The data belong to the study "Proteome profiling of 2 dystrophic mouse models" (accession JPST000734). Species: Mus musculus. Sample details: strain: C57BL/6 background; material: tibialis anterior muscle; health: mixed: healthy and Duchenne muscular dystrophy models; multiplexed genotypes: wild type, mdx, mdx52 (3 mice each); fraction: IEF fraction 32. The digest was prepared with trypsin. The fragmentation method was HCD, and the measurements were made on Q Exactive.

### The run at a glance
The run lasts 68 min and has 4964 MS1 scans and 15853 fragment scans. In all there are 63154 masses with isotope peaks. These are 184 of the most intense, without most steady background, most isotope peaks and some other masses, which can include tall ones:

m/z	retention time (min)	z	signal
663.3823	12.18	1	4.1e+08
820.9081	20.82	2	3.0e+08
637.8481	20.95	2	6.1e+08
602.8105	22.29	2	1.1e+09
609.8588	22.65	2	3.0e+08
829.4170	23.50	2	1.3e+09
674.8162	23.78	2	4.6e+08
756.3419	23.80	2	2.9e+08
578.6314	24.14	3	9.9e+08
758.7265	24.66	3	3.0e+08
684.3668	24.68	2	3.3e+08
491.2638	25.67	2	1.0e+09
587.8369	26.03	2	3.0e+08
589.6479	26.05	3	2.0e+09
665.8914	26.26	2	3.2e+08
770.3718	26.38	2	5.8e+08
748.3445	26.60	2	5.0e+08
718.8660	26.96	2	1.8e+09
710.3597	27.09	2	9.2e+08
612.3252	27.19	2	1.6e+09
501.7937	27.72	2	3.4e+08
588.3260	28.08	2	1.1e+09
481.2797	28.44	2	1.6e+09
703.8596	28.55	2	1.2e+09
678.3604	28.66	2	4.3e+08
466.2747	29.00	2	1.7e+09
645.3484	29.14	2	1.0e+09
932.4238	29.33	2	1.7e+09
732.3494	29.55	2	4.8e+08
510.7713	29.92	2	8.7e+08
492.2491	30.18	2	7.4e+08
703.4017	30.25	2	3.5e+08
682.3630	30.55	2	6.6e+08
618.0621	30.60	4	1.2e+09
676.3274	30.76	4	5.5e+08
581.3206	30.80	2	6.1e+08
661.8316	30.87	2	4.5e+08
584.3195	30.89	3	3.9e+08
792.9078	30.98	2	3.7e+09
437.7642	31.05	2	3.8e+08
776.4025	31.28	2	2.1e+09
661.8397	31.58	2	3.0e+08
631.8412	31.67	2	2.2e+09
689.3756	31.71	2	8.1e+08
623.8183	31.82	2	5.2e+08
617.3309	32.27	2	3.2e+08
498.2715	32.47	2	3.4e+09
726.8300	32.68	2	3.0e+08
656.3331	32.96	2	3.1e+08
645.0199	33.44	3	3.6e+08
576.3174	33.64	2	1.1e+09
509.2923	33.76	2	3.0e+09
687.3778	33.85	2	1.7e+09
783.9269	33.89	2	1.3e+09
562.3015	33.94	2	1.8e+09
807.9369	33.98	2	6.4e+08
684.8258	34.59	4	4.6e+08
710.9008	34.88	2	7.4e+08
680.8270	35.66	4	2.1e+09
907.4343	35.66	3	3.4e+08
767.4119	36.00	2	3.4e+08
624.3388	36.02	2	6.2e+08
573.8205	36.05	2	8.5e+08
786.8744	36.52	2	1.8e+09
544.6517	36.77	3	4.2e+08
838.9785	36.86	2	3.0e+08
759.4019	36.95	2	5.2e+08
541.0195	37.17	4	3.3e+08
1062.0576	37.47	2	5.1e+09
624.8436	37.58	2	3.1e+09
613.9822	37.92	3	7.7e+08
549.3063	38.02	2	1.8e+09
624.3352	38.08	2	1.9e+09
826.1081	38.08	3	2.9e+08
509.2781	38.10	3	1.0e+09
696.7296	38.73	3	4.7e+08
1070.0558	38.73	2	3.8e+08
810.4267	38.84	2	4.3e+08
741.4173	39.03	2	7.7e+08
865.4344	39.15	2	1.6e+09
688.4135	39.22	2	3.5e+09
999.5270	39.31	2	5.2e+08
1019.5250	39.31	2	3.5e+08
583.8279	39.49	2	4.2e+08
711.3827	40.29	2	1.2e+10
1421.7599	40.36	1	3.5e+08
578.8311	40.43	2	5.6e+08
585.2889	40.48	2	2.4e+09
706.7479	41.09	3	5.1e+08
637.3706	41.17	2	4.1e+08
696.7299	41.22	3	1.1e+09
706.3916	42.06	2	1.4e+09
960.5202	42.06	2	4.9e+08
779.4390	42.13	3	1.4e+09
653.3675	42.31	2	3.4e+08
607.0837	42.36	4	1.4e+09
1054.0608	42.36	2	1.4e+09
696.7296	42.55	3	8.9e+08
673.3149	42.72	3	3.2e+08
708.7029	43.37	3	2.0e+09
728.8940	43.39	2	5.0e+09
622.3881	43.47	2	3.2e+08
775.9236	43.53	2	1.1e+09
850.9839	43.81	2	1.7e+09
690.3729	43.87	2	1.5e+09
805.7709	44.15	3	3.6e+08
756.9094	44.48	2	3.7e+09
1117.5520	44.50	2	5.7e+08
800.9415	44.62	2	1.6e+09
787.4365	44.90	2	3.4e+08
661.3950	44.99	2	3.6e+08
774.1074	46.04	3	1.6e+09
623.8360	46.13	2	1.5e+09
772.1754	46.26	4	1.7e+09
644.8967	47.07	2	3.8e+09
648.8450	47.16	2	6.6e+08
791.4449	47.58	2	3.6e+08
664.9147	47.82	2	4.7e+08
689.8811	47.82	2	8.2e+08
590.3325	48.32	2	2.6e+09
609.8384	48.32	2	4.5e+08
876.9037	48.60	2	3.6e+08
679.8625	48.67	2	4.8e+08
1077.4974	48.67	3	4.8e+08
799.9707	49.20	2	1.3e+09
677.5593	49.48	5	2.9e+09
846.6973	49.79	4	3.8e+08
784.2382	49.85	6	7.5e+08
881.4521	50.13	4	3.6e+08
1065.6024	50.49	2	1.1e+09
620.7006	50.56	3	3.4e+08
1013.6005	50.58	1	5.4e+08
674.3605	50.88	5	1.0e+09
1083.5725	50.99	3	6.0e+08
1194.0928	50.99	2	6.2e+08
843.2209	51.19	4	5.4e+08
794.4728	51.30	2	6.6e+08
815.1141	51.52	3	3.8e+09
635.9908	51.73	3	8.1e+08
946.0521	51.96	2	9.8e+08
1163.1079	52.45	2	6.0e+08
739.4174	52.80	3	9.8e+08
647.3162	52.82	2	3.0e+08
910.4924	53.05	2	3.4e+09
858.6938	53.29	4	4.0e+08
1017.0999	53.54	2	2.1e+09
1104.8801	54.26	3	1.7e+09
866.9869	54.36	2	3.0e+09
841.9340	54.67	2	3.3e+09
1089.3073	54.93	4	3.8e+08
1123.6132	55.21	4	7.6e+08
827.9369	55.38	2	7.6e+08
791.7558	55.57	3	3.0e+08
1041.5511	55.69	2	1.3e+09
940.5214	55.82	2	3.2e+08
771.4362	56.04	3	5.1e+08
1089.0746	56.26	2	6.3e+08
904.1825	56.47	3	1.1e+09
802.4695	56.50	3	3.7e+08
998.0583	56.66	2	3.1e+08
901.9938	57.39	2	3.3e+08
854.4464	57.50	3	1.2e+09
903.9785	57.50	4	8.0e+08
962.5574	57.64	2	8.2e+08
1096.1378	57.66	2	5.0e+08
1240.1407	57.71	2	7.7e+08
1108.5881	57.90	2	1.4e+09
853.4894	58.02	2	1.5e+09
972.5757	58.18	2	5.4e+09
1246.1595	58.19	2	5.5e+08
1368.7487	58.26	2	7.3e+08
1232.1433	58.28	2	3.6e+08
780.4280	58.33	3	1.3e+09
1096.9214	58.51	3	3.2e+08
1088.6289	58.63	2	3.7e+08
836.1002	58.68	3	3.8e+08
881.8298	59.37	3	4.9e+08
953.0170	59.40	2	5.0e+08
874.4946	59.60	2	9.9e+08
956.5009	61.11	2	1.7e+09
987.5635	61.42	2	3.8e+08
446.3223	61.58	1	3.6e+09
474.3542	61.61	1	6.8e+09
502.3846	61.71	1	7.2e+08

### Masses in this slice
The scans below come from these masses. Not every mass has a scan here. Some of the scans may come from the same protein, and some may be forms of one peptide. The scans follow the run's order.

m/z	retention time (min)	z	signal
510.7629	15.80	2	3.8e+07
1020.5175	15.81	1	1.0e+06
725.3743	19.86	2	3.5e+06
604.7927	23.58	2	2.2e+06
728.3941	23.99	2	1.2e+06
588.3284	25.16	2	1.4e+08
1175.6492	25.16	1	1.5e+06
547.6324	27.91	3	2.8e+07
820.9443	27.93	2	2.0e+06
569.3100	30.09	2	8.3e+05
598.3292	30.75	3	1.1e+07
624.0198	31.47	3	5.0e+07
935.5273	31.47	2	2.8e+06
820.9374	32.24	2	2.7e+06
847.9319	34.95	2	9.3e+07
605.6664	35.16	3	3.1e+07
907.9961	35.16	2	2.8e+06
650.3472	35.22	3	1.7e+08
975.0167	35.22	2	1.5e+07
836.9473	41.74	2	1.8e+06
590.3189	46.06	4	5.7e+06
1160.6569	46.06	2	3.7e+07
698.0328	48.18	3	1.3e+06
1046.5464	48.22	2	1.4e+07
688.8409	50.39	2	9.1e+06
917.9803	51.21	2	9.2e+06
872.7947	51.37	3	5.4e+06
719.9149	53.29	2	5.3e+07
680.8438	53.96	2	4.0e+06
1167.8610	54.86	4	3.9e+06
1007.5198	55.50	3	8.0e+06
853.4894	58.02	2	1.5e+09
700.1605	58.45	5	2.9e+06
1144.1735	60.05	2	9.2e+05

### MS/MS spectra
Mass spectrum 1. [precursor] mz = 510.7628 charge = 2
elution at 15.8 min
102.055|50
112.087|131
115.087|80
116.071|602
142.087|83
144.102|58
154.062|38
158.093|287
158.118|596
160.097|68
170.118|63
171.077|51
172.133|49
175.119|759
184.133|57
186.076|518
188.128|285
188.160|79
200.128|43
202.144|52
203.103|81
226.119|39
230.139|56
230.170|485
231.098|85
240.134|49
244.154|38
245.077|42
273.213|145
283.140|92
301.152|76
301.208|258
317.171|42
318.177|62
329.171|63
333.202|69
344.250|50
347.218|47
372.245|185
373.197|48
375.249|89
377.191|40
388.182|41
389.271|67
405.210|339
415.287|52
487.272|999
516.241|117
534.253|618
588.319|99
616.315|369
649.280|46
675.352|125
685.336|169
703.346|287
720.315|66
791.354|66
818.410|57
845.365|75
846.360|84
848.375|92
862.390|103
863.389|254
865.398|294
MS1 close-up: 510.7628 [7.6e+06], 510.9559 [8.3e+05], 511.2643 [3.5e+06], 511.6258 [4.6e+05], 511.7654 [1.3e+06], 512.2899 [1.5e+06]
Potential peptides:
* [TMT6plex]-AADESE[Methyl]R (strong, 90%)
Assigned peaks: immonium E (102.055), immonium R-NH3 (112.087), y1-NH3+ (158.093), y1+ (175.119), SE[Methyl]-CO internal (203.103), cleaved tag (230.170), SE[Methyl] internal (231.098), DE internal (245.077), a1+ (273.213), y2-NH3+ (301.152), b1+ (301.208), y2+ (318.177), a2+ (344.250), b2+ (372.245), y3-NH3+ (388.182), y3+ (405.210), b3+ (487.272), y4-H2O+ (516.241), y4+ (534.253), a4+ (588.319), b4+ (616.315), y5+ (649.280), a5+ (675.352), b5-H2O+ (685.336), b5+ (703.346), y6+ (720.315)

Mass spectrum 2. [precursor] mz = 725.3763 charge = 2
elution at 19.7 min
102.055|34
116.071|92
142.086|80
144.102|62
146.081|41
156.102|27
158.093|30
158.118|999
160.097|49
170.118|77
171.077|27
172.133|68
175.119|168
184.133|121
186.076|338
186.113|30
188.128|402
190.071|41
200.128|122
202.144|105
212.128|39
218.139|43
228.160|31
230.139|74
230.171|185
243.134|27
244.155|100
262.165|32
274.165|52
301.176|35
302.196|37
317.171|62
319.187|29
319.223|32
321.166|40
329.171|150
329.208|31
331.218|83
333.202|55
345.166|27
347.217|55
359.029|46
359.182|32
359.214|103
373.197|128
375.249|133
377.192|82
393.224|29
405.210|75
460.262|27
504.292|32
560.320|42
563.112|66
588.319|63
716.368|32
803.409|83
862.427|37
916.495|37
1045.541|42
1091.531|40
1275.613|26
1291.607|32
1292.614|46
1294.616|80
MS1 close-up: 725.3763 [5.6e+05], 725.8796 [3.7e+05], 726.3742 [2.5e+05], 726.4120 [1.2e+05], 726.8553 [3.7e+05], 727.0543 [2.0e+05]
Potential peptides:
* [TMT6plex]-ETQSQLESE[Methyl]R (strong, 85%)
Assigned peaks: immonium E (102.055), y1-NH3+ (158.093), y1+ (175.119), cleaved tag (230.171), a1+ (331.218), b1+ (359.214), y3+ (405.210), b2+ (460.262), a3+ (560.320), b3+ (588.319), precursor-H2O++ (716.368), b5+ (803.409), y7+ (862.427), b6+ (916.495), b7+ (1045.541), y9+ (1091.531)

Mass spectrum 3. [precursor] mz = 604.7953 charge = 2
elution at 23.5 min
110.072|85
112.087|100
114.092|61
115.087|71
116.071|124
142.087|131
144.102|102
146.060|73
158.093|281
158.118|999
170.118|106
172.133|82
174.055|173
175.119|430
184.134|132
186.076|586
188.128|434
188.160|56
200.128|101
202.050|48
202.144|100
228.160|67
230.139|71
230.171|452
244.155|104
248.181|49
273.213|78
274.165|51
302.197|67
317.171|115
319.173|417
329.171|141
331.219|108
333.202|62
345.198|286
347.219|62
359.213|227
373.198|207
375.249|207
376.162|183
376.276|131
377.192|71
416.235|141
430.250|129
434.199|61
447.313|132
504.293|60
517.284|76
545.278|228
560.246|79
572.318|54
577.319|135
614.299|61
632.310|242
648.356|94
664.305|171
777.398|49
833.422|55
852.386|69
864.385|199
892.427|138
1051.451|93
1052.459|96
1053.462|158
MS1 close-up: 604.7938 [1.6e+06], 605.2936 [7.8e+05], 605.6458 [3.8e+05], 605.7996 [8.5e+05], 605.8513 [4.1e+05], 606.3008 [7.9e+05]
Potential peptides:
* [TMT6plex]-DAESPSW[Dioxidation]R (strong, 90%)
Assigned peaks: immonium R-NH3 (112.087), y1-NH3+ (158.093), y1+ (175.119), cleaved tag (230.171), b1+ (345.198), y2-NH3+ (376.162), b2+ (416.235), a3+ (517.284), b3+ (545.278), y4-NH3+ (560.246), b4-H2O+ (614.299), b4+ (632.310), y5+ (664.305), y7+ (864.385)

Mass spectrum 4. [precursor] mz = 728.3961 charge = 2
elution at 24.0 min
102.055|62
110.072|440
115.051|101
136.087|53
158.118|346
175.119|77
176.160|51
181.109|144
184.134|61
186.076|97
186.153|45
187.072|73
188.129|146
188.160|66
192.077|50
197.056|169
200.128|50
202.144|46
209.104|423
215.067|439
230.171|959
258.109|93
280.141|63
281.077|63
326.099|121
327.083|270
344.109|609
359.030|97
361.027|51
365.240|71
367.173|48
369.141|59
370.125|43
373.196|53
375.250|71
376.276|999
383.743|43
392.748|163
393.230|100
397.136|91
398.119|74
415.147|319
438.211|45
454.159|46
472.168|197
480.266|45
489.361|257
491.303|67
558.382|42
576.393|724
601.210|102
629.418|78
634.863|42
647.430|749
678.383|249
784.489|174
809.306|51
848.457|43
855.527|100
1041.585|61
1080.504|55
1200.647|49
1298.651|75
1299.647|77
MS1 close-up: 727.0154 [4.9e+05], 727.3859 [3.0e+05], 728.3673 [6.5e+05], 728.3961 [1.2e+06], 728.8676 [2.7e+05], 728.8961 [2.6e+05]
Potential peptides:
* [TMT6plex]-YSQK[Succinyl]EDK[TMT6plex] (weak, 40%)
Assigned peaks: immonium E (102.055), cleaved tag (230.171), a1+ (365.240), y1+ (376.276), b1+ (393.230), b2+ (480.266), y2+ (491.303), y4+ (848.457), b6+ (1080.504)

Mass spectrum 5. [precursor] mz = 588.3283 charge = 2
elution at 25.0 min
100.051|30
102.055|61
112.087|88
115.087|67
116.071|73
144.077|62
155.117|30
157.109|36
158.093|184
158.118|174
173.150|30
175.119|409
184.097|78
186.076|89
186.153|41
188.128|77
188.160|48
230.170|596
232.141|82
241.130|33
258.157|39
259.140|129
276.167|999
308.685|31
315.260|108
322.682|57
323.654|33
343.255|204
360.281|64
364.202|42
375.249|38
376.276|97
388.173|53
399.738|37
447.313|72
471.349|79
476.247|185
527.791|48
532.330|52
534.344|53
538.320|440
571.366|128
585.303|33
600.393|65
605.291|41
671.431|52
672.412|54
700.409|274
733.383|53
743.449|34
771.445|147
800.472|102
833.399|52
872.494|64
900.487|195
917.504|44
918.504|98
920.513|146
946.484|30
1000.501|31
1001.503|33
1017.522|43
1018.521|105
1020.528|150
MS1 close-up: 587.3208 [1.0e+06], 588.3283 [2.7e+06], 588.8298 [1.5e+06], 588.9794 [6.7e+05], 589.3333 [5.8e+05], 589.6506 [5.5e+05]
Potential peptides:
* [TMT6plex]-LK[Succinyl]EAETR (strong, 90%)
Assigned peaks: immonium E (102.055), immonium R-NH3 (112.087), y1-H2O+ (157.109), y1-NH3+ (158.093), y1+ (175.119), cleaved tag (230.170), y2-H2O+ (258.157), y2-NH3+ (259.140), y2+ (276.167), a1+ (315.260), b1+ (343.255), y4+ (476.247), b2+ (571.366), y5+ (605.291), a3+ (672.412), b3+ (700.409), a4+ (743.449), b4+ (771.445), y6+ (833.399), a5+ (872.494), b5+ (900.487)

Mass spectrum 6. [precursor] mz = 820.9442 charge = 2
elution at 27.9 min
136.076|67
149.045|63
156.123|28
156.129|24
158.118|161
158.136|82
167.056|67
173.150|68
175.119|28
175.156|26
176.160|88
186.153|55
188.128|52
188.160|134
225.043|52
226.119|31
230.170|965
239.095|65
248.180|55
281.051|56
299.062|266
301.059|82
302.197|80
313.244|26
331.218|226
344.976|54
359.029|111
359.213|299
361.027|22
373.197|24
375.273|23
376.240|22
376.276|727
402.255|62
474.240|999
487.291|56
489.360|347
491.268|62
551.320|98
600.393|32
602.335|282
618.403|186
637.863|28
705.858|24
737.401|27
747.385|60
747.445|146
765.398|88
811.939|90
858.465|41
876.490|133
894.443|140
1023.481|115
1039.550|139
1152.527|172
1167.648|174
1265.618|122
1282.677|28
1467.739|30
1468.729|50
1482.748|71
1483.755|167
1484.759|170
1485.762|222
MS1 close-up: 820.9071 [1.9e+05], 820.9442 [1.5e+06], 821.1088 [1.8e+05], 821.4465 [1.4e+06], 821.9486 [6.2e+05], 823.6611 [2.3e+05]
Potential peptides:
* EDK[TMT6plex]YEEEIK[TMT6plex] (very strong, 99%)
Assigned peaks: immonium Y (136.076), cleaved tag (230.170), y1+ (376.276), y2+ (489.360), y3-H2O+ (600.393), b3+ (602.335), y3+ (618.403), a4+ (737.401), b4-H2O+ (747.385), y4+ (747.445), b4+ (765.398), precursor-H2O++ (811.939), y5+ (876.490), b5+ (894.443), b6+ (1023.481), y6+ (1039.550), b7+ (1152.527), b8+ (1265.618)

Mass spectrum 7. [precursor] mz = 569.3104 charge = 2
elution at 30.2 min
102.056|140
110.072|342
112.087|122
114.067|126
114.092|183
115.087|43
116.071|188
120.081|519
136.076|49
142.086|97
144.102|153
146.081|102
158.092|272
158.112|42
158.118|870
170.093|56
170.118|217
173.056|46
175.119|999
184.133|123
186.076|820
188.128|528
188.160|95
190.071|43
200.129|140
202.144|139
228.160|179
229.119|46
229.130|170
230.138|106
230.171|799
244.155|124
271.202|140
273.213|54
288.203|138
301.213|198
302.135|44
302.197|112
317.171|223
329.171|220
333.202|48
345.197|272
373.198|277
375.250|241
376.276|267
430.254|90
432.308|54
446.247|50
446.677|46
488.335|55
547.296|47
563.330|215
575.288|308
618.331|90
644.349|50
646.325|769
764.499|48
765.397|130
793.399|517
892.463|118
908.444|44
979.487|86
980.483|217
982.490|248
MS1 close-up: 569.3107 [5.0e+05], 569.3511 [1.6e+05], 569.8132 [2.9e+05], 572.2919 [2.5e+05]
Potential peptides:
* [TMT6plex]-DTEAFVAR (very strong, 99%)
Assigned peaks: immonium E (102.056), immonium R-NH3 (112.087), immonium F (120.081), y1-NH3+ (158.092), y1+ (175.119), y2-NH3+ (229.130), cleaved tag (230.171), TEA internal (302.135), b1+ (345.197), b2+ (446.247), a3+ (547.296), y5+ (563.330), b3+ (575.288), a4+ (618.331), b4+ (646.325), a5+ (765.397), b5+ (793.399), b6+ (892.463)

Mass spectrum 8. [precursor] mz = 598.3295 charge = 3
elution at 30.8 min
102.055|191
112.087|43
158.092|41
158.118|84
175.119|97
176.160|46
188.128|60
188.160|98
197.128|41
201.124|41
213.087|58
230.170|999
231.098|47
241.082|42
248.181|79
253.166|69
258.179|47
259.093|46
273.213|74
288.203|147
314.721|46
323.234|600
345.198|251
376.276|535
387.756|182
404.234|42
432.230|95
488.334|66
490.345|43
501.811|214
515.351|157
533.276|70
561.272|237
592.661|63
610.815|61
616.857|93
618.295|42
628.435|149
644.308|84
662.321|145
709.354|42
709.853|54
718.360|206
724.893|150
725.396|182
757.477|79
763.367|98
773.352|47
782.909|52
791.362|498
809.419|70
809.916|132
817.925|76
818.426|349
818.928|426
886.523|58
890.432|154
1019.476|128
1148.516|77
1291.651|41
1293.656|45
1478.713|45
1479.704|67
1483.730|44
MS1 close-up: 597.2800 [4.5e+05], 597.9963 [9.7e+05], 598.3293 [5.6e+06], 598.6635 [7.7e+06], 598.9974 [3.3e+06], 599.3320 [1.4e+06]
Potential peptides:
* [TMT6plex]-DSETEVEELRK[TMT6plex] (very strong, 99%)
Assigned peaks: immonium E (102.055), immonium R-NH3 (112.087), ET-H2O internal (213.087), cleaved tag (230.170), ET internal (231.098), EE-H2O internal (241.082), y2-NH3++ (258.179), EE internal (259.093), y3-NH3++ (314.721), y3++ (323.234), b1+ (345.198), y1+ (376.276), y4++ (387.756), a2+ (404.234), b2+ (432.230), y6++ (501.811), y2-NH3+ (515.351), a3+ (533.276), b3+ (561.272), y8++ (616.857), y3-NH3+ (628.435), b4-H2O+ (644.308), b4+ (662.321), b10++ (709.354), b10++ isotope (709.853), y10++ (724.893), y10++ isotope (725.396), y4-NH3+ (757.477), a5+ (763.367), b5-H2O+ (773.352), b5+ (791.362), y5-NH3+ (886.523), b6+ (890.432), b7+ (1019.476), b8+ (1148.516)

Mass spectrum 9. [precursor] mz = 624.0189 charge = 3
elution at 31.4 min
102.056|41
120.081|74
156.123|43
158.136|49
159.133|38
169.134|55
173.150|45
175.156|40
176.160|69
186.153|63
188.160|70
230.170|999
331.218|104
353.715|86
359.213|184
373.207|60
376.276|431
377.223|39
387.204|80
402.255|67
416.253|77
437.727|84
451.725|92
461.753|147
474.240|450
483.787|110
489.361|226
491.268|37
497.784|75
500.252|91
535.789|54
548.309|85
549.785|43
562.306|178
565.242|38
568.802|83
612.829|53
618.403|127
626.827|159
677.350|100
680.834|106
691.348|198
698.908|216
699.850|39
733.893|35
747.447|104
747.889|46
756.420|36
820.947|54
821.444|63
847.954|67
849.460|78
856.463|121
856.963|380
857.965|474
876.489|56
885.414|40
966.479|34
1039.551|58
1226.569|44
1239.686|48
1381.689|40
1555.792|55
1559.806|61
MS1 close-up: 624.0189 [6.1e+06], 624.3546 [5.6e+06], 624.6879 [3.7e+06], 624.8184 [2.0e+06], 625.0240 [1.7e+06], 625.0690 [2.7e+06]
Relative to scan 6, this peptide measures about 229.16 Da heavier. Shared peaks include scan 6's y1+, y2+, y3+, y4+, y5+ and y6+. Shifted by that mass: scan 6's b7+ to 1381.689.
Potential peptides:
* [TMT6plex]-EDK[TMT6plex]YEEEIK[TMT6plex] (very strong, 99%)
Assigned peaks: immonium E (102.056), cleaved tag (230.170), a1+ (331.218), b1+ (359.213), y1+ (376.276), b3++ (416.253), b2+ (474.240), y2+ (489.361), b4++ (497.784), b5++ (562.306), y3+ (618.403), b6++ (626.827), b7++ (691.348), y7++ (698.908), y4+ (747.447), b8++ (747.889), y8++ (756.420), y5+ (876.489), y6+ (1039.551), b7+ (1381.689)

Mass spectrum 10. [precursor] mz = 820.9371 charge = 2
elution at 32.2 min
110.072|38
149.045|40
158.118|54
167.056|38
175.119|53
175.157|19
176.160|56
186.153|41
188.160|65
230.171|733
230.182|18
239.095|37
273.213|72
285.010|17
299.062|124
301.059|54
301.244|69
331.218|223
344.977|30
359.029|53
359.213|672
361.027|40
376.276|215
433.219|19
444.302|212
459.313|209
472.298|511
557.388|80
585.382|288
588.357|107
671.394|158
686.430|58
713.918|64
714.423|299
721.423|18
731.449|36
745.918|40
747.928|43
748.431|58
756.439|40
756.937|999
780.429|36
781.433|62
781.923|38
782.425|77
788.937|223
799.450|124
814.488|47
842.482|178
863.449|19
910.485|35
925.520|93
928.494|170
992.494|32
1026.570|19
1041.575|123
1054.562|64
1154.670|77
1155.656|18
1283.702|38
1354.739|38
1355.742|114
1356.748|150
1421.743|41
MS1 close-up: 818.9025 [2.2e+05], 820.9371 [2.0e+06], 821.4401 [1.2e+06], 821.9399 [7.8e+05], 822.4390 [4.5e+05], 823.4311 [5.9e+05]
Potential peptides:
* [TMT6plex]-EIIEQM[Oxidation]EM[Oxidation]K[TMT6plex] (very strong, 99%)
Assigned peaks: cleaved tag (230.171), a1+ (331.218), b1+ (359.213), y1+ (376.276), a2+ (444.302), y2-CH4SO+ (459.313), b2+ (472.298), a3+ (557.388), b3+ (585.382), y3-CH4SO+ (588.357), a4+ (686.430), b4+ (714.423), precursor-CH4SO++ (788.937), a5+ (814.488), b5+ (842.482), y5-CH4SO+ (863.449), b6-CH4SO+ (925.520), y6-CH4SO+ (992.494), b7-CH4SO+ (1054.562)

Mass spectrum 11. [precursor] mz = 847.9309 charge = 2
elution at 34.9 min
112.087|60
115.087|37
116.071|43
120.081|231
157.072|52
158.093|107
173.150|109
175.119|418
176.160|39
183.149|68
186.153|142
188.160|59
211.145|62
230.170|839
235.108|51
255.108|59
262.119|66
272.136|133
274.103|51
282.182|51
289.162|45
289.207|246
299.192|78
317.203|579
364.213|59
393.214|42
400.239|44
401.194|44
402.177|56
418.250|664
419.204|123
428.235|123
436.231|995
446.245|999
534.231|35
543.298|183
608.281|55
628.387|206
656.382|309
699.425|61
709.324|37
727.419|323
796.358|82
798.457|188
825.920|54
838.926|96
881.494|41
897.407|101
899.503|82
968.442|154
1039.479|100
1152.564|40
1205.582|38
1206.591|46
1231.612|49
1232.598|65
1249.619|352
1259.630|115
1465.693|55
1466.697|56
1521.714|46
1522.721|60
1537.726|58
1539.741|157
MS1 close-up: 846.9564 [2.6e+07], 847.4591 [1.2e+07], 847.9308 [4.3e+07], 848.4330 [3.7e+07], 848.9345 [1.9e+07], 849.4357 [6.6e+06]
Potential peptides:
* [TMT6plex]-SEPLAATSTGDFNR (very strong, 99%)
Assigned peaks: immonium R-NH3 (112.087), immonium F (120.081), y1-NH3+ (158.093), y1+ (175.119), PL-CO internal (183.149), PL internal (211.145), cleaved tag (230.170), FN internal (262.119), y2-NH3+ (272.136), TGD internal (274.103), PLA internal (282.182), y2+ (289.162), a1+ (289.207), b1+ (317.203), a2+ (418.250), y3-NH3+ (419.204), b2-H2O+ (428.235), y3+ (436.231), b2+ (446.245), y4-NH3+ (534.231), b3+ (543.298), y5+ (608.281), a4+ (628.387), b4+ (656.382), a5+ (699.425), y6+ (709.324), b5+ (727.419), y7+ (796.358), b6+ (798.457), precursor-H2O++ (838.926), b7-H2O+ (881.494), y8+ (897.407), b7+ (899.503), y9+ (968.442), y10+ (1039.479), y11+ (1152.564), y12-H2O+ (1231.612), y12-NH3+ (1232.598), y12+ (1249.619), b11+ (1259.630)

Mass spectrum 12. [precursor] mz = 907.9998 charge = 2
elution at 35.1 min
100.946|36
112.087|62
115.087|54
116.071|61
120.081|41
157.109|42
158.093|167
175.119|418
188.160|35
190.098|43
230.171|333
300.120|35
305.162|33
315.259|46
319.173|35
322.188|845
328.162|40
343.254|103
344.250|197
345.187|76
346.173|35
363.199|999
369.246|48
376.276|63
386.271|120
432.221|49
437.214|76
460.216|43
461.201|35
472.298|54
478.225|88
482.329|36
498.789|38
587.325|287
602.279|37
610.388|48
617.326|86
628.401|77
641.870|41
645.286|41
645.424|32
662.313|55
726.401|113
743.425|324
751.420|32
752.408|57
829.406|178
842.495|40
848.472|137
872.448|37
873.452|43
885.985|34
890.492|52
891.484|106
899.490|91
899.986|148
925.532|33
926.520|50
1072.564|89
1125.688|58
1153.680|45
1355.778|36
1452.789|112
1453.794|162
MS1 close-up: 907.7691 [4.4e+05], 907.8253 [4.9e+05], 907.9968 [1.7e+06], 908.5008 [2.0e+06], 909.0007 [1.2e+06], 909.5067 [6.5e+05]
Potential peptides:
* [TMT6plex]-RIEDVTPIPSDSTR (very strong, 99%)
Assigned peaks: immonium R-NH3 (112.087), y1-H2O+ (157.109), y1-NH3+ (158.093), y1+ (175.119), cleaved tag (230.171), PSD internal (300.120), y3-H2O+ (345.187), y3-NH3+ (346.173), y3+ (363.199), b1+ (386.271), y4-H2O+ (460.216), y4-NH3+ (461.201), y4+ (478.225), b2-NH3+ (482.329), b3-H2O+ (610.388), b3+ (628.401), y6-NH3+ (645.286), y6+ (662.313), b4-NH3+ (726.401), b4+ (743.425), b5+ (842.495), y8+ (872.448), precursor-NH3++ (899.490), precursor-NH3++ isotope (899.986), b6-H2O+ (925.532), b6-NH3+ (926.520), y10+ (1072.564), a8+ (1125.688), b8+ (1153.680), b11+ (1452.789), b11+ isotope (1453.794)

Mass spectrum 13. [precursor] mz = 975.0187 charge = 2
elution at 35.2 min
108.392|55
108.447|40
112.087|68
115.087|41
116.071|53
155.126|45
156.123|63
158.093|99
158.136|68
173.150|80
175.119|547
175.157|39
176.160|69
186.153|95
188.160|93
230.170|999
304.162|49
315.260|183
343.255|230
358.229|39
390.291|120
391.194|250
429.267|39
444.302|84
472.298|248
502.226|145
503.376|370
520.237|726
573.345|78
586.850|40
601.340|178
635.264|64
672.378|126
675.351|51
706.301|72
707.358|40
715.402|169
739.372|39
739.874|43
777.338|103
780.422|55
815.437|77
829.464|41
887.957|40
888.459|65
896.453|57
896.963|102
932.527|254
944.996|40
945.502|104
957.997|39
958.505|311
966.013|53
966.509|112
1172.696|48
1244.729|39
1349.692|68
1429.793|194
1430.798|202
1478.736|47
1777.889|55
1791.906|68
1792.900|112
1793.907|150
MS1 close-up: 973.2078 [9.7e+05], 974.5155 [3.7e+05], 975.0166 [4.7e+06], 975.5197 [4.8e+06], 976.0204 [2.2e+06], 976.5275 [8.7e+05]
Potential peptides:
* [TMT6plex]-LEEAE[Methyl]K[TMT6plex]AADESER (strong, 90%)
Assigned peaks: immonium R-NH3 (112.087), y1-NH3+ (158.093), y1+ (175.119), cleaved tag (230.170), y2+ (304.162), a1+ (315.260), b1+ (343.255), y3+ (391.194), a2+ (444.302), b2+ (472.298), y4-H2O+ (502.226), y4+ (520.237), a3+ (573.345), b6++ (586.850), b3+ (601.340), y5+ (635.264), b4+ (672.378), y6+ (706.301), b9++ (715.402), y11++ (739.372), y11++ isotope (739.874), y7+ (777.338), b5+ (815.437), b12++ (887.957), b12++ isotope (888.459), precursor-H2O++ (966.013), precursor-NH3++ (966.509), b6+ (1172.696), b9+ (1429.793), b9+ isotope (1430.798)

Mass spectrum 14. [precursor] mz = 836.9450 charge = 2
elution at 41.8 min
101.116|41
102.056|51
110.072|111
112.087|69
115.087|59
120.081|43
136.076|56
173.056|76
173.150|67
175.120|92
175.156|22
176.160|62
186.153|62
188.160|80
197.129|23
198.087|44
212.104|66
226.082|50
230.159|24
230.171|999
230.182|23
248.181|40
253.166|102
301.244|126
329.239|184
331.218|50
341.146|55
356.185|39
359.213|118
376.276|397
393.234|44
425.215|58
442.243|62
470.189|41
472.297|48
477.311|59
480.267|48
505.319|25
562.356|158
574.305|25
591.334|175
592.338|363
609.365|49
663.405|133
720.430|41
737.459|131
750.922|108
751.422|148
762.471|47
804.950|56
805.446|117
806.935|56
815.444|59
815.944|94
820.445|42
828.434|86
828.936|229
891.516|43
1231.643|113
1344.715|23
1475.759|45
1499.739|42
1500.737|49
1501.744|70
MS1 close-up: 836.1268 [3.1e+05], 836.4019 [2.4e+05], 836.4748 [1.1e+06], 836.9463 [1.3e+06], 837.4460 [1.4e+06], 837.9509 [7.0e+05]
Potential peptides:
* [TMT6plex]-EITAETFM[Oxidation]EK[TMT6plex] (strong, 90%)
Assigned peaks: immonium E (102.056), immonium F (120.081), cleaved tag (230.171), a1+ (331.218), b1+ (359.213), y1+ (376.276), b2+ (472.297), y2+ (505.319), precursor-CH4SO++ (804.950), precursor-NH3++ (828.434)

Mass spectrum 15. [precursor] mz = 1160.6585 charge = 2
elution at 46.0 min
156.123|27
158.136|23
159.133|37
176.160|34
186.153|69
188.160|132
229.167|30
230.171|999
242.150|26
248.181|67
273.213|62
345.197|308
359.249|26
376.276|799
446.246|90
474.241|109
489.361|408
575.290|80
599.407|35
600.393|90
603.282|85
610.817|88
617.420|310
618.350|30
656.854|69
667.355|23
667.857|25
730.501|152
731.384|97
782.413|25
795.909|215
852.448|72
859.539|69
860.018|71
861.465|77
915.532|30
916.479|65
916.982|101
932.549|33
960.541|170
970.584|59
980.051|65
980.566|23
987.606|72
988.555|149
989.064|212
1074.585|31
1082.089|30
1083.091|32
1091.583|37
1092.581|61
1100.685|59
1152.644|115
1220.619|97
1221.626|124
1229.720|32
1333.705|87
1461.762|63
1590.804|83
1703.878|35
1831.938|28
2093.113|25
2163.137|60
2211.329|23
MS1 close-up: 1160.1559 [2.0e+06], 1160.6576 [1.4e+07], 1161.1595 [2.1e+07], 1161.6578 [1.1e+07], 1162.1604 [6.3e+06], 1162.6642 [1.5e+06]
Potential peptides:
* [TMT6plex]-DEEK[TMT6plex]MELQEIQLK[TMT6plex] (weak, 50%)
* [TMT6plex]-DEEK[TMT6plex]MEIQEIQLK[TMT6plex] (weak, 50%)
Mass alone cannot separate the I and L versions.
Assigned peaks, taking the likeliest candidate: cleaved tag (230.171), LQ internal (242.150), b1+ (345.197), y1-NH3+ (359.249), y1+ (376.276), a2+ (446.246), b2+ (474.241), y2+ (489.361), a3+ (575.290), y3-H2O+ (599.407), y3-NH3+ (600.393), b3+ (603.282), b6++ (610.817), y3+ (617.420), EK[TMT6plex]M internal (618.350), b7++ (667.355), b7++ isotope (667.857), y4+ (730.501), b8++ (731.384), b9++ (795.909), b10++ (852.448), y5+ (859.539), y11-NH3++ (915.532), b11++ (916.479), b11++ isotope (916.982), a4+ (932.549), b4+ (960.541), y6-NH3+ (970.584), y12-NH3++ (980.051), y6+ (987.606), y12++ (988.555), y12++ isotope (989.064), b5+ (1091.583), y7+ (1100.685), b6+ (1220.619), b6+ isotope (1221.626), y8+ (1229.720), b7+ (1333.705), b8+ (1461.762), b9+ (1590.804), b10+ (1703.878), b11+ (1831.938)

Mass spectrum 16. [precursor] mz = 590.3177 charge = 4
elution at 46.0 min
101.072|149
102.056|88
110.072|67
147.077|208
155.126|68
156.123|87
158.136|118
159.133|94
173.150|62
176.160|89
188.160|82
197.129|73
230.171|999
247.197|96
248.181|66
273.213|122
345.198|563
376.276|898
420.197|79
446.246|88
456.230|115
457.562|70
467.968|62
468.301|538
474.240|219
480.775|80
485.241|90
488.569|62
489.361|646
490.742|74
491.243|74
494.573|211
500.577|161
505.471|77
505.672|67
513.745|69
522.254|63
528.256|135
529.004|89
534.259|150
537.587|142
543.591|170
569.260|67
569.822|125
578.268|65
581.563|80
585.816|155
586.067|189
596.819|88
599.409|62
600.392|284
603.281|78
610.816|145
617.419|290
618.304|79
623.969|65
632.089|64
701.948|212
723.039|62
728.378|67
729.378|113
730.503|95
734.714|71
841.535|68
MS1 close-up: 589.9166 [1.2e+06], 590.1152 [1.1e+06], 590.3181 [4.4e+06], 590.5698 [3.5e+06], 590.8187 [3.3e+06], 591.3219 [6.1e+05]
Potential peptides: not identified

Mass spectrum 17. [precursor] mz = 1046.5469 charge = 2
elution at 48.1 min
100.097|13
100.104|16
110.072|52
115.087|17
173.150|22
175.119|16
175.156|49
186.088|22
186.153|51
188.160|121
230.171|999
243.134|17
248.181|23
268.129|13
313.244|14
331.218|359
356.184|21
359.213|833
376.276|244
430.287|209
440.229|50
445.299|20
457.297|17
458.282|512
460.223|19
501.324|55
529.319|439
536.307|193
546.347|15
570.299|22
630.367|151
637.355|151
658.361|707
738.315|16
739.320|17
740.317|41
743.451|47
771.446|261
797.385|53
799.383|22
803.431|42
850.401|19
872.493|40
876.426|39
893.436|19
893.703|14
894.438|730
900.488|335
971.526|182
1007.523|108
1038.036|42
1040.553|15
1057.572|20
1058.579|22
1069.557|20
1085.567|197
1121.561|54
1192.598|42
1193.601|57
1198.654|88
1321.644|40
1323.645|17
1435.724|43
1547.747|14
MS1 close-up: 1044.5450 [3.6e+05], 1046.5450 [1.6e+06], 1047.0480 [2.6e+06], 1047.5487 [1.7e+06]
Potential peptides:
* [TMT6plex]-EVAELEANLPC[Carbamidomethyl]TC[Carbamidomethyl]K[TMT6plex] (very strong, 99%)
Assigned peaks: AN internal (186.088), cleaved tag (230.171), EL internal (243.134), a1+ (331.218), b1+ (359.213), y1+ (376.276), a2+ (430.287), b2+ (458.282), a3+ (501.324), b3+ (529.319), y2+ (536.307), a4+ (630.367), y3+ (637.355), b4+ (658.361), a5+ (743.451), b5+ (771.446), y4+ (797.385), a6+ (872.493), y5-H2O+ (876.426), y5+ (894.438), b6+ (900.488), b7+ (971.526), y6+ (1007.523), precursor-NH3++ (1038.036), a8+ (1057.572), a8+ isotope (1058.579), b8+ (1085.567), y7+ (1121.561), y8+ (1192.598), y8+ isotope (1193.601), b9+ (1198.654), y9+ (1321.644)

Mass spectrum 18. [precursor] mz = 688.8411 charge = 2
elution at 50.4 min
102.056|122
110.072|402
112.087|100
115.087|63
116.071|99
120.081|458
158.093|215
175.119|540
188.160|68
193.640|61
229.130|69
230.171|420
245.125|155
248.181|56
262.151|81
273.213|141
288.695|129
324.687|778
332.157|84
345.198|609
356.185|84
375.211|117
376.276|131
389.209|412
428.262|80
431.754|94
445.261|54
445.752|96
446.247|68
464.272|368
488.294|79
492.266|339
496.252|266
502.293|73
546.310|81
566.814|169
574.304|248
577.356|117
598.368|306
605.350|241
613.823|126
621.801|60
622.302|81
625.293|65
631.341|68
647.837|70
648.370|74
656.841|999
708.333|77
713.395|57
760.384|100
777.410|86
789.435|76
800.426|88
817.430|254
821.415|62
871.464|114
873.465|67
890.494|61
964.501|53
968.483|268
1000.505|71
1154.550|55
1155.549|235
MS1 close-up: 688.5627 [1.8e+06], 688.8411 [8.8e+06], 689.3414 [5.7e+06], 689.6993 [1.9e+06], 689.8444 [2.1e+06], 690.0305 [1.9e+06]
Potential peptides:
* [TMT6plex]-DFLM[Oxidation]EFSSR (very strong, 99%)
Assigned peaks: immonium E (102.056), immonium R-NH3 (112.087), immonium F (120.081), y1-NH3+ (158.093), y1+ (175.119), cleaved tag (230.171), y2-NH3+ (245.125), y2+ (262.151), y3-NH3+ (332.157), b1+ (345.198), a2+ (464.272), b2+ (492.266), y4+ (496.252), a3+ (577.356), b3+ (605.350), y5+ (625.293), precursor-CH4SO++ (656.841), y6-CH4SO+ (708.333), b5-CH4SO+ (817.430), y7-CH4SO+ (821.415), b6-CH4SO+ (964.501), y8-CH4SO+ (968.483)

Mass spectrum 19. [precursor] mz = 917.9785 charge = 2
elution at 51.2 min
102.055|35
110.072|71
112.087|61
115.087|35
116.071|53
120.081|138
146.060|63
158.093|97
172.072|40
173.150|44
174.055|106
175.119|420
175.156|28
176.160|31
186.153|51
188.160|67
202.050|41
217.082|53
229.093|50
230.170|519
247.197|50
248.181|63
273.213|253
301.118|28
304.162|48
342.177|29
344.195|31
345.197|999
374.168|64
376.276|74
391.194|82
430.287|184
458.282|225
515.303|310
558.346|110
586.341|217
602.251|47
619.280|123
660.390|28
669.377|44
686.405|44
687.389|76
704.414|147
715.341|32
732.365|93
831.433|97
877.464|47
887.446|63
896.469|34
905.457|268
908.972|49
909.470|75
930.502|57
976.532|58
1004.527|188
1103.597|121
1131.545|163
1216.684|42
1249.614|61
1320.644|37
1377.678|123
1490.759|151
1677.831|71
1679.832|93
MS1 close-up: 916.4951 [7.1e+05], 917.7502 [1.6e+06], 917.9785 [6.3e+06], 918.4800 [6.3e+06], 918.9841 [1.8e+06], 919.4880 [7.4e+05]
Potential peptides:
* [TMT6plex]-DLQIYSR[Methyl]QHM[Oxidation]ER (very weak, 20%)
* [TMT6plex]-DLQIYSRQHM[Oxidation]E[Methyl]R (very weak, 15%)
The site of the modification is ambiguous.
Assigned peaks, taking the likeliest candidate: immonium E (102.055), immonium H (110.072), immonium R-NH3 (112.087), y1-NH3+ (158.093), y1+ (175.119), cleaved tag (230.170), y2+ (304.162), b1+ (345.197), a2+ (430.287), b2+ (458.282), a3+ (558.346), b3+ (586.341), precursor-H2O++ (908.972), precursor-NH3++ (909.470), y9+ (1249.614), y10+ (1377.678), y11+ (1490.759)

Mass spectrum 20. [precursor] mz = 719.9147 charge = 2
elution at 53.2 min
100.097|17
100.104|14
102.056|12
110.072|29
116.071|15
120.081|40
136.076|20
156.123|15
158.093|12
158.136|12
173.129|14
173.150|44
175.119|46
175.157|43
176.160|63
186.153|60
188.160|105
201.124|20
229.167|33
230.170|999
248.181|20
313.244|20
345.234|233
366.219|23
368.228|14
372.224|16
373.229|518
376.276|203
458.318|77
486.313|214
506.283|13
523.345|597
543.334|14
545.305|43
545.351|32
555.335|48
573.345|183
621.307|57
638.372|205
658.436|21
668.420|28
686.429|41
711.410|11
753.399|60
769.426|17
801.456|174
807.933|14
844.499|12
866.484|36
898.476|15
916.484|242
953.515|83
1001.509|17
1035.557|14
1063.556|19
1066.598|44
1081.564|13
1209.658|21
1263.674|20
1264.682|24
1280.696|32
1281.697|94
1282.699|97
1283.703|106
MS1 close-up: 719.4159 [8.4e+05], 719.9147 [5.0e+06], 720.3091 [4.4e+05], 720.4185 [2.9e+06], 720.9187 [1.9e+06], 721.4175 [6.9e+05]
Potential peptides:
* [TMT6plex]-E[Methyl]LSLDDFK[TMT6plex] (strong, 90%)
Assigned peaks: immonium F (120.081), LS-CO internal (173.129), LS internal (201.124), cleaved tag (230.170), a1+ (345.234), b1+ (373.229), y1+ (376.276), a2+ (458.318), b2+ (486.313), y2+ (523.345), a3+ (545.351), b3-H2O+ (555.335), b3+ (573.345), y3+ (638.372), a4+ (658.436), b4-H2O+ (668.420), b4+ (686.429), y4+ (753.399), b5+ (801.456), y5+ (866.484), b6-H2O+ (898.476), b6+ (916.484), y6+ (953.515), a7+ (1035.557), b7+ (1063.556), y7+ (1066.598)

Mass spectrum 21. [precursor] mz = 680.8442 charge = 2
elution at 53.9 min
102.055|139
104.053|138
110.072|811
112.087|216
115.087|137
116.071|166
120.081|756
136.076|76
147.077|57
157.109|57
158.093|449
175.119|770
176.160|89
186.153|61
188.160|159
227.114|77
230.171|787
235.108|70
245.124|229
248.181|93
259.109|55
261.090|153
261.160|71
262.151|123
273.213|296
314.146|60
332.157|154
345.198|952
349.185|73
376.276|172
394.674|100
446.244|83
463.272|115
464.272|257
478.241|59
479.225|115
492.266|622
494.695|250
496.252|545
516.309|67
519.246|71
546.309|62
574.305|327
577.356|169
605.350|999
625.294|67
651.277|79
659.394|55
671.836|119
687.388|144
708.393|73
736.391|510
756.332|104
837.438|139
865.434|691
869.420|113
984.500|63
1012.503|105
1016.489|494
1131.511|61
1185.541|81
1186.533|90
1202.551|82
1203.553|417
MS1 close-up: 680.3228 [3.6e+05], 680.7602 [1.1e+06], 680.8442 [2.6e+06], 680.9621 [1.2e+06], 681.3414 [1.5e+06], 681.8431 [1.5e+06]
Relative to scan 18, the neutral mass is about 15.99 Da lighter. The peaks in common include that scan's b1+, b2+, b3+, y1+, y2+, y4+ and y5+.
Potential peptides:
* [TMT6plex]-DFLMEFSSR (very strong, 99%)
Assigned peaks: immonium E (102.055), immonium M (104.053), immonium R-NH3 (112.087), immonium F (120.081), y1-H2O+ (157.109), y1-NH3+ (158.093), y1+ (175.119), cleaved tag (230.171), FS internal (235.108), y2-NH3+ (245.124), ME internal (261.090), FL internal (261.160), y2+ (262.151), y3-NH3+ (332.157), b1+ (345.198), y3+ (349.185), a2+ (464.272), y4-H2O+ (478.241), y4-NH3+ (479.225), b2+ (492.266), y4+ (496.252), a3+ (577.356), b3+ (605.350), y5+ (625.294), precursor-H2O++ (671.836), a4+ (708.393), b4+ (736.391), y6+ (756.332), a5+ (837.438), b5+ (865.434), y7+ (869.420), b6+ (1012.503), y8+ (1016.489)

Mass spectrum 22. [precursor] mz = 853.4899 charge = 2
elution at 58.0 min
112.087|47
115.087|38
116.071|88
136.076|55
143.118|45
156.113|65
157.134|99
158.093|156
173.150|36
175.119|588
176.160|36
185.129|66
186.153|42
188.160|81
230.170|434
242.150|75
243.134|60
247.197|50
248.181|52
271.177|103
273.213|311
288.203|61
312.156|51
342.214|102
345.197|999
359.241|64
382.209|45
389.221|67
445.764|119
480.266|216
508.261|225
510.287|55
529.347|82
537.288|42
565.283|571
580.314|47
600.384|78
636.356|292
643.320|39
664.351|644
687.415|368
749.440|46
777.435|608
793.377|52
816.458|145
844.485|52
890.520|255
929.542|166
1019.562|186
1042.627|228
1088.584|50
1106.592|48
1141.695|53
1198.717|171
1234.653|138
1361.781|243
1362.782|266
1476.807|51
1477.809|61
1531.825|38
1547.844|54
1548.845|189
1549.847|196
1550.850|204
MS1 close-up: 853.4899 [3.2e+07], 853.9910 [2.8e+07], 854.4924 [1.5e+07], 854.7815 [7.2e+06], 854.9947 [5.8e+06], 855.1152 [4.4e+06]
Potential peptides:
* [TMT6plex]-DYGVLLESAGIALR (very strong, 99%)
Assigned peaks: immonium R-NH3 (112.087), immonium Y (136.076), IA-CO internal (157.134), y1-NH3+ (158.093), y1+ (175.119), IA internal (185.129), cleaved tag (230.170), AGI internal (242.150), LE internal (243.134), y2-NH3+ (271.177), y2+ (288.203), y3-NH3+ (342.214), b1+ (345.197), y3+ (359.241), a2+ (480.266), b2+ (508.261), y5+ (529.347), a3+ (537.288), b3+ (565.283), y6+ (600.384), a4+ (636.356), b4+ (664.351), y7+ (687.415), a5+ (749.440), b5+ (777.435), y8+ (816.458), precursor-H2O++ (844.485), b6+ (890.520), y9+ (929.542), b7+ (1019.562), y10+ (1042.627), b8-H2O+ (1088.584), b8+ (1106.592), y11+ (1141.695), y12+ (1198.717), b10+ (1234.653), y13+ (1361.781), y13+ isotope (1362.782)

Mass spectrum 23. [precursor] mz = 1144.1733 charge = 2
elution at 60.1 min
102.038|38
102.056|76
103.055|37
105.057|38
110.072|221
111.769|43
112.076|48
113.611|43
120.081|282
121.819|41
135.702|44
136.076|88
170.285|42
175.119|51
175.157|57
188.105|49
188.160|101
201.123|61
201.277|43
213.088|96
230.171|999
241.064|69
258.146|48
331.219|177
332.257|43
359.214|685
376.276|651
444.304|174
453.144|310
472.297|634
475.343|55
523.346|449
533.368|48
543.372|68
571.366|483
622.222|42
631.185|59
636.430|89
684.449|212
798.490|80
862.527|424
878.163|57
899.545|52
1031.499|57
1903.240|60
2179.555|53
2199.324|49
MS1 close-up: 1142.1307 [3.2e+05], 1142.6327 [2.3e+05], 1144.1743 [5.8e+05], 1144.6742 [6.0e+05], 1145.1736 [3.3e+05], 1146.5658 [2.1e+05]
Potential peptides:
* [TMT6plex]-ELVLNTEGINLPELFK[TMT6plex] (very strong, 99%)
Assigned peaks: immonium E (102.056), immonium F (120.081), cleaved tag (230.171), a1+ (331.219), b1+ (359.214), y1+ (376.276), a2+ (444.304), b2+ (472.297), y2+ (523.346), a3+ (543.372), b3+ (571.366), y3+ (636.430), b4+ (684.449), b5+ (798.490), y5+ (862.527), b6+ (899.545)

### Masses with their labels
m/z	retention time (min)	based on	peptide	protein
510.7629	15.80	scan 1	[TMT6plex]-AADESE[Methyl]R	Tpm1 (or a close relative)
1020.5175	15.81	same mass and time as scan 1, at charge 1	[TMT6plex]-AADESE[Methyl]R	Tpm1 (or a close relative)
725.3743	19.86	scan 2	[TMT6plex]-ETQSQLESE[Methyl]R	Dsp
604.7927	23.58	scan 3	[TMT6plex]-DAESPSW[Dioxidation]R	Myo1c
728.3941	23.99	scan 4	[TMT6plex]-YSQK[Succinyl]EDK[TMT6plex] (only a guess)	Tpm1 (or a close relative), if the peptide is right
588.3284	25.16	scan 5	[TMT6plex]-LK[Succinyl]EAETR	Tpm1 (or a close relative)
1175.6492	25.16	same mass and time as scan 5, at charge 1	[TMT6plex]-LK[Succinyl]EAETR	Tpm1 (or a close relative)
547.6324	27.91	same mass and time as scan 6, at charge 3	EDK[TMT6plex]YEEEIK[TMT6plex]	Tpm1 (or a close relative)
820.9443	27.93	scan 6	EDK[TMT6plex]YEEEIK[TMT6plex]	Tpm1 (or a close relative)
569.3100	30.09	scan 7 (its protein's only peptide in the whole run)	[TMT6plex]-DTEAFVAR	Pex1 (rests on one peptide)
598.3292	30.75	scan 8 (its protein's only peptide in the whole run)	[TMT6plex]-DSETEVEELRK[TMT6plex]	Oxr1 (rests on one peptide)
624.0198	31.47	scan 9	[TMT6plex]-EDK[TMT6plex]YEEEIK[TMT6plex]	Tpm1 (or a close relative)
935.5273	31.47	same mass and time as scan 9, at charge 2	[TMT6plex]-EDK[TMT6plex]YEEEIK[TMT6plex]	Tpm1 (or a close relative)
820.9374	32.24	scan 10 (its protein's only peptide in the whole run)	[TMT6plex]-EIIEQM[Oxidation]EM[Oxidation]K[TMT6plex]	Exoc5 (rests on one peptide)
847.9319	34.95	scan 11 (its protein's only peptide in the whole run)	[TMT6plex]-SEPLAATSTGDFNR	Thbs4 (rests on one peptide)
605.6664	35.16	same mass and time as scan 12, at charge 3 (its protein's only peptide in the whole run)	[TMT6plex]-RIEDVTPIPSDSTR	Rps14 (rests on one peptide)
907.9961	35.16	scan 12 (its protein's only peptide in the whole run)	[TMT6plex]-RIEDVTPIPSDSTR	Rps14 (rests on one peptide)
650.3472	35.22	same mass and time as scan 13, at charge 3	[TMT6plex]-LEEAE[Methyl]K[TMT6plex]AADESER	Tpm1 (or a close relative)
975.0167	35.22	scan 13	[TMT6plex]-LEEAE[Methyl]K[TMT6plex]AADESER	Tpm1 (or a close relative)
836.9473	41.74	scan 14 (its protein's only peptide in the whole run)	[TMT6plex]-EITAETFM[Oxidation]EK[TMT6plex]	Gas2 (rests on one peptide)
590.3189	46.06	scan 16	no label	-
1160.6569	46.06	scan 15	[TMT6plex]-DEEK[TMT6plex]MELQEIQLK[TMT6plex] (I or L uncertain)	Tpm1 (or a close relative)
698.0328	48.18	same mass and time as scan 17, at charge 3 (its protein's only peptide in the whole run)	[TMT6plex]-EVAELEANLPC[Carbamidomethyl]TC[Carbamidomethyl]K[TMT6plex]	Ube2f (rests on one peptide)
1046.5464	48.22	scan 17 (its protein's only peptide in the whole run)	[TMT6plex]-EVAELEANLPC[Carbamidomethyl]TC[Carbamidomethyl]K[TMT6plex]	Ube2f (rests on one peptide)
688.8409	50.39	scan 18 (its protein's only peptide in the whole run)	[TMT6plex]-DFLM[Oxidation]EFSSR	C4a (or a close relative) (rests on one peptide)
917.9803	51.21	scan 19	[TMT6plex]-DLQIYSR[Methyl]QHM[Oxidation]ER (only a guess)	Myo1c, if the peptide is right
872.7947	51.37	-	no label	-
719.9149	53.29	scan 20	[TMT6plex]-E[Methyl]LSLDDFK[TMT6plex]	Prdx3
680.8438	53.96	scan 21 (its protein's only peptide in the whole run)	[TMT6plex]-DFLMEFSSR	C4a (or a close relative) (rests on one peptide)
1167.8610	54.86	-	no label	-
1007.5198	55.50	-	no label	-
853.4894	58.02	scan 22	[TMT6plex]-DYGVLLESAGIALR	Prdx3
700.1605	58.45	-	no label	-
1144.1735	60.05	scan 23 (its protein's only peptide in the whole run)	[TMT6plex]-ELVLNTEGINLPELFK[TMT6plex]	Polr1a (rests on one peptide)

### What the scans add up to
- Scans 1, 5, 6, 9, 13 and 15: 5 peptides of Tropomyosin alpha-1 chain (Tpm1, P58771). These scans cover residues 113-125, 137-149, 218-226 and 232-238 of its 284 residues. Each could also come from a close relative. Scan 4 may belong here too.
- Scans 20 and 22: 2 peptides of Thioredoxin-dependent peroxide reductase, mitochondrial (Prdx3, P20108). These scans cover residues 85-92 and 172-185 of its 257 residues.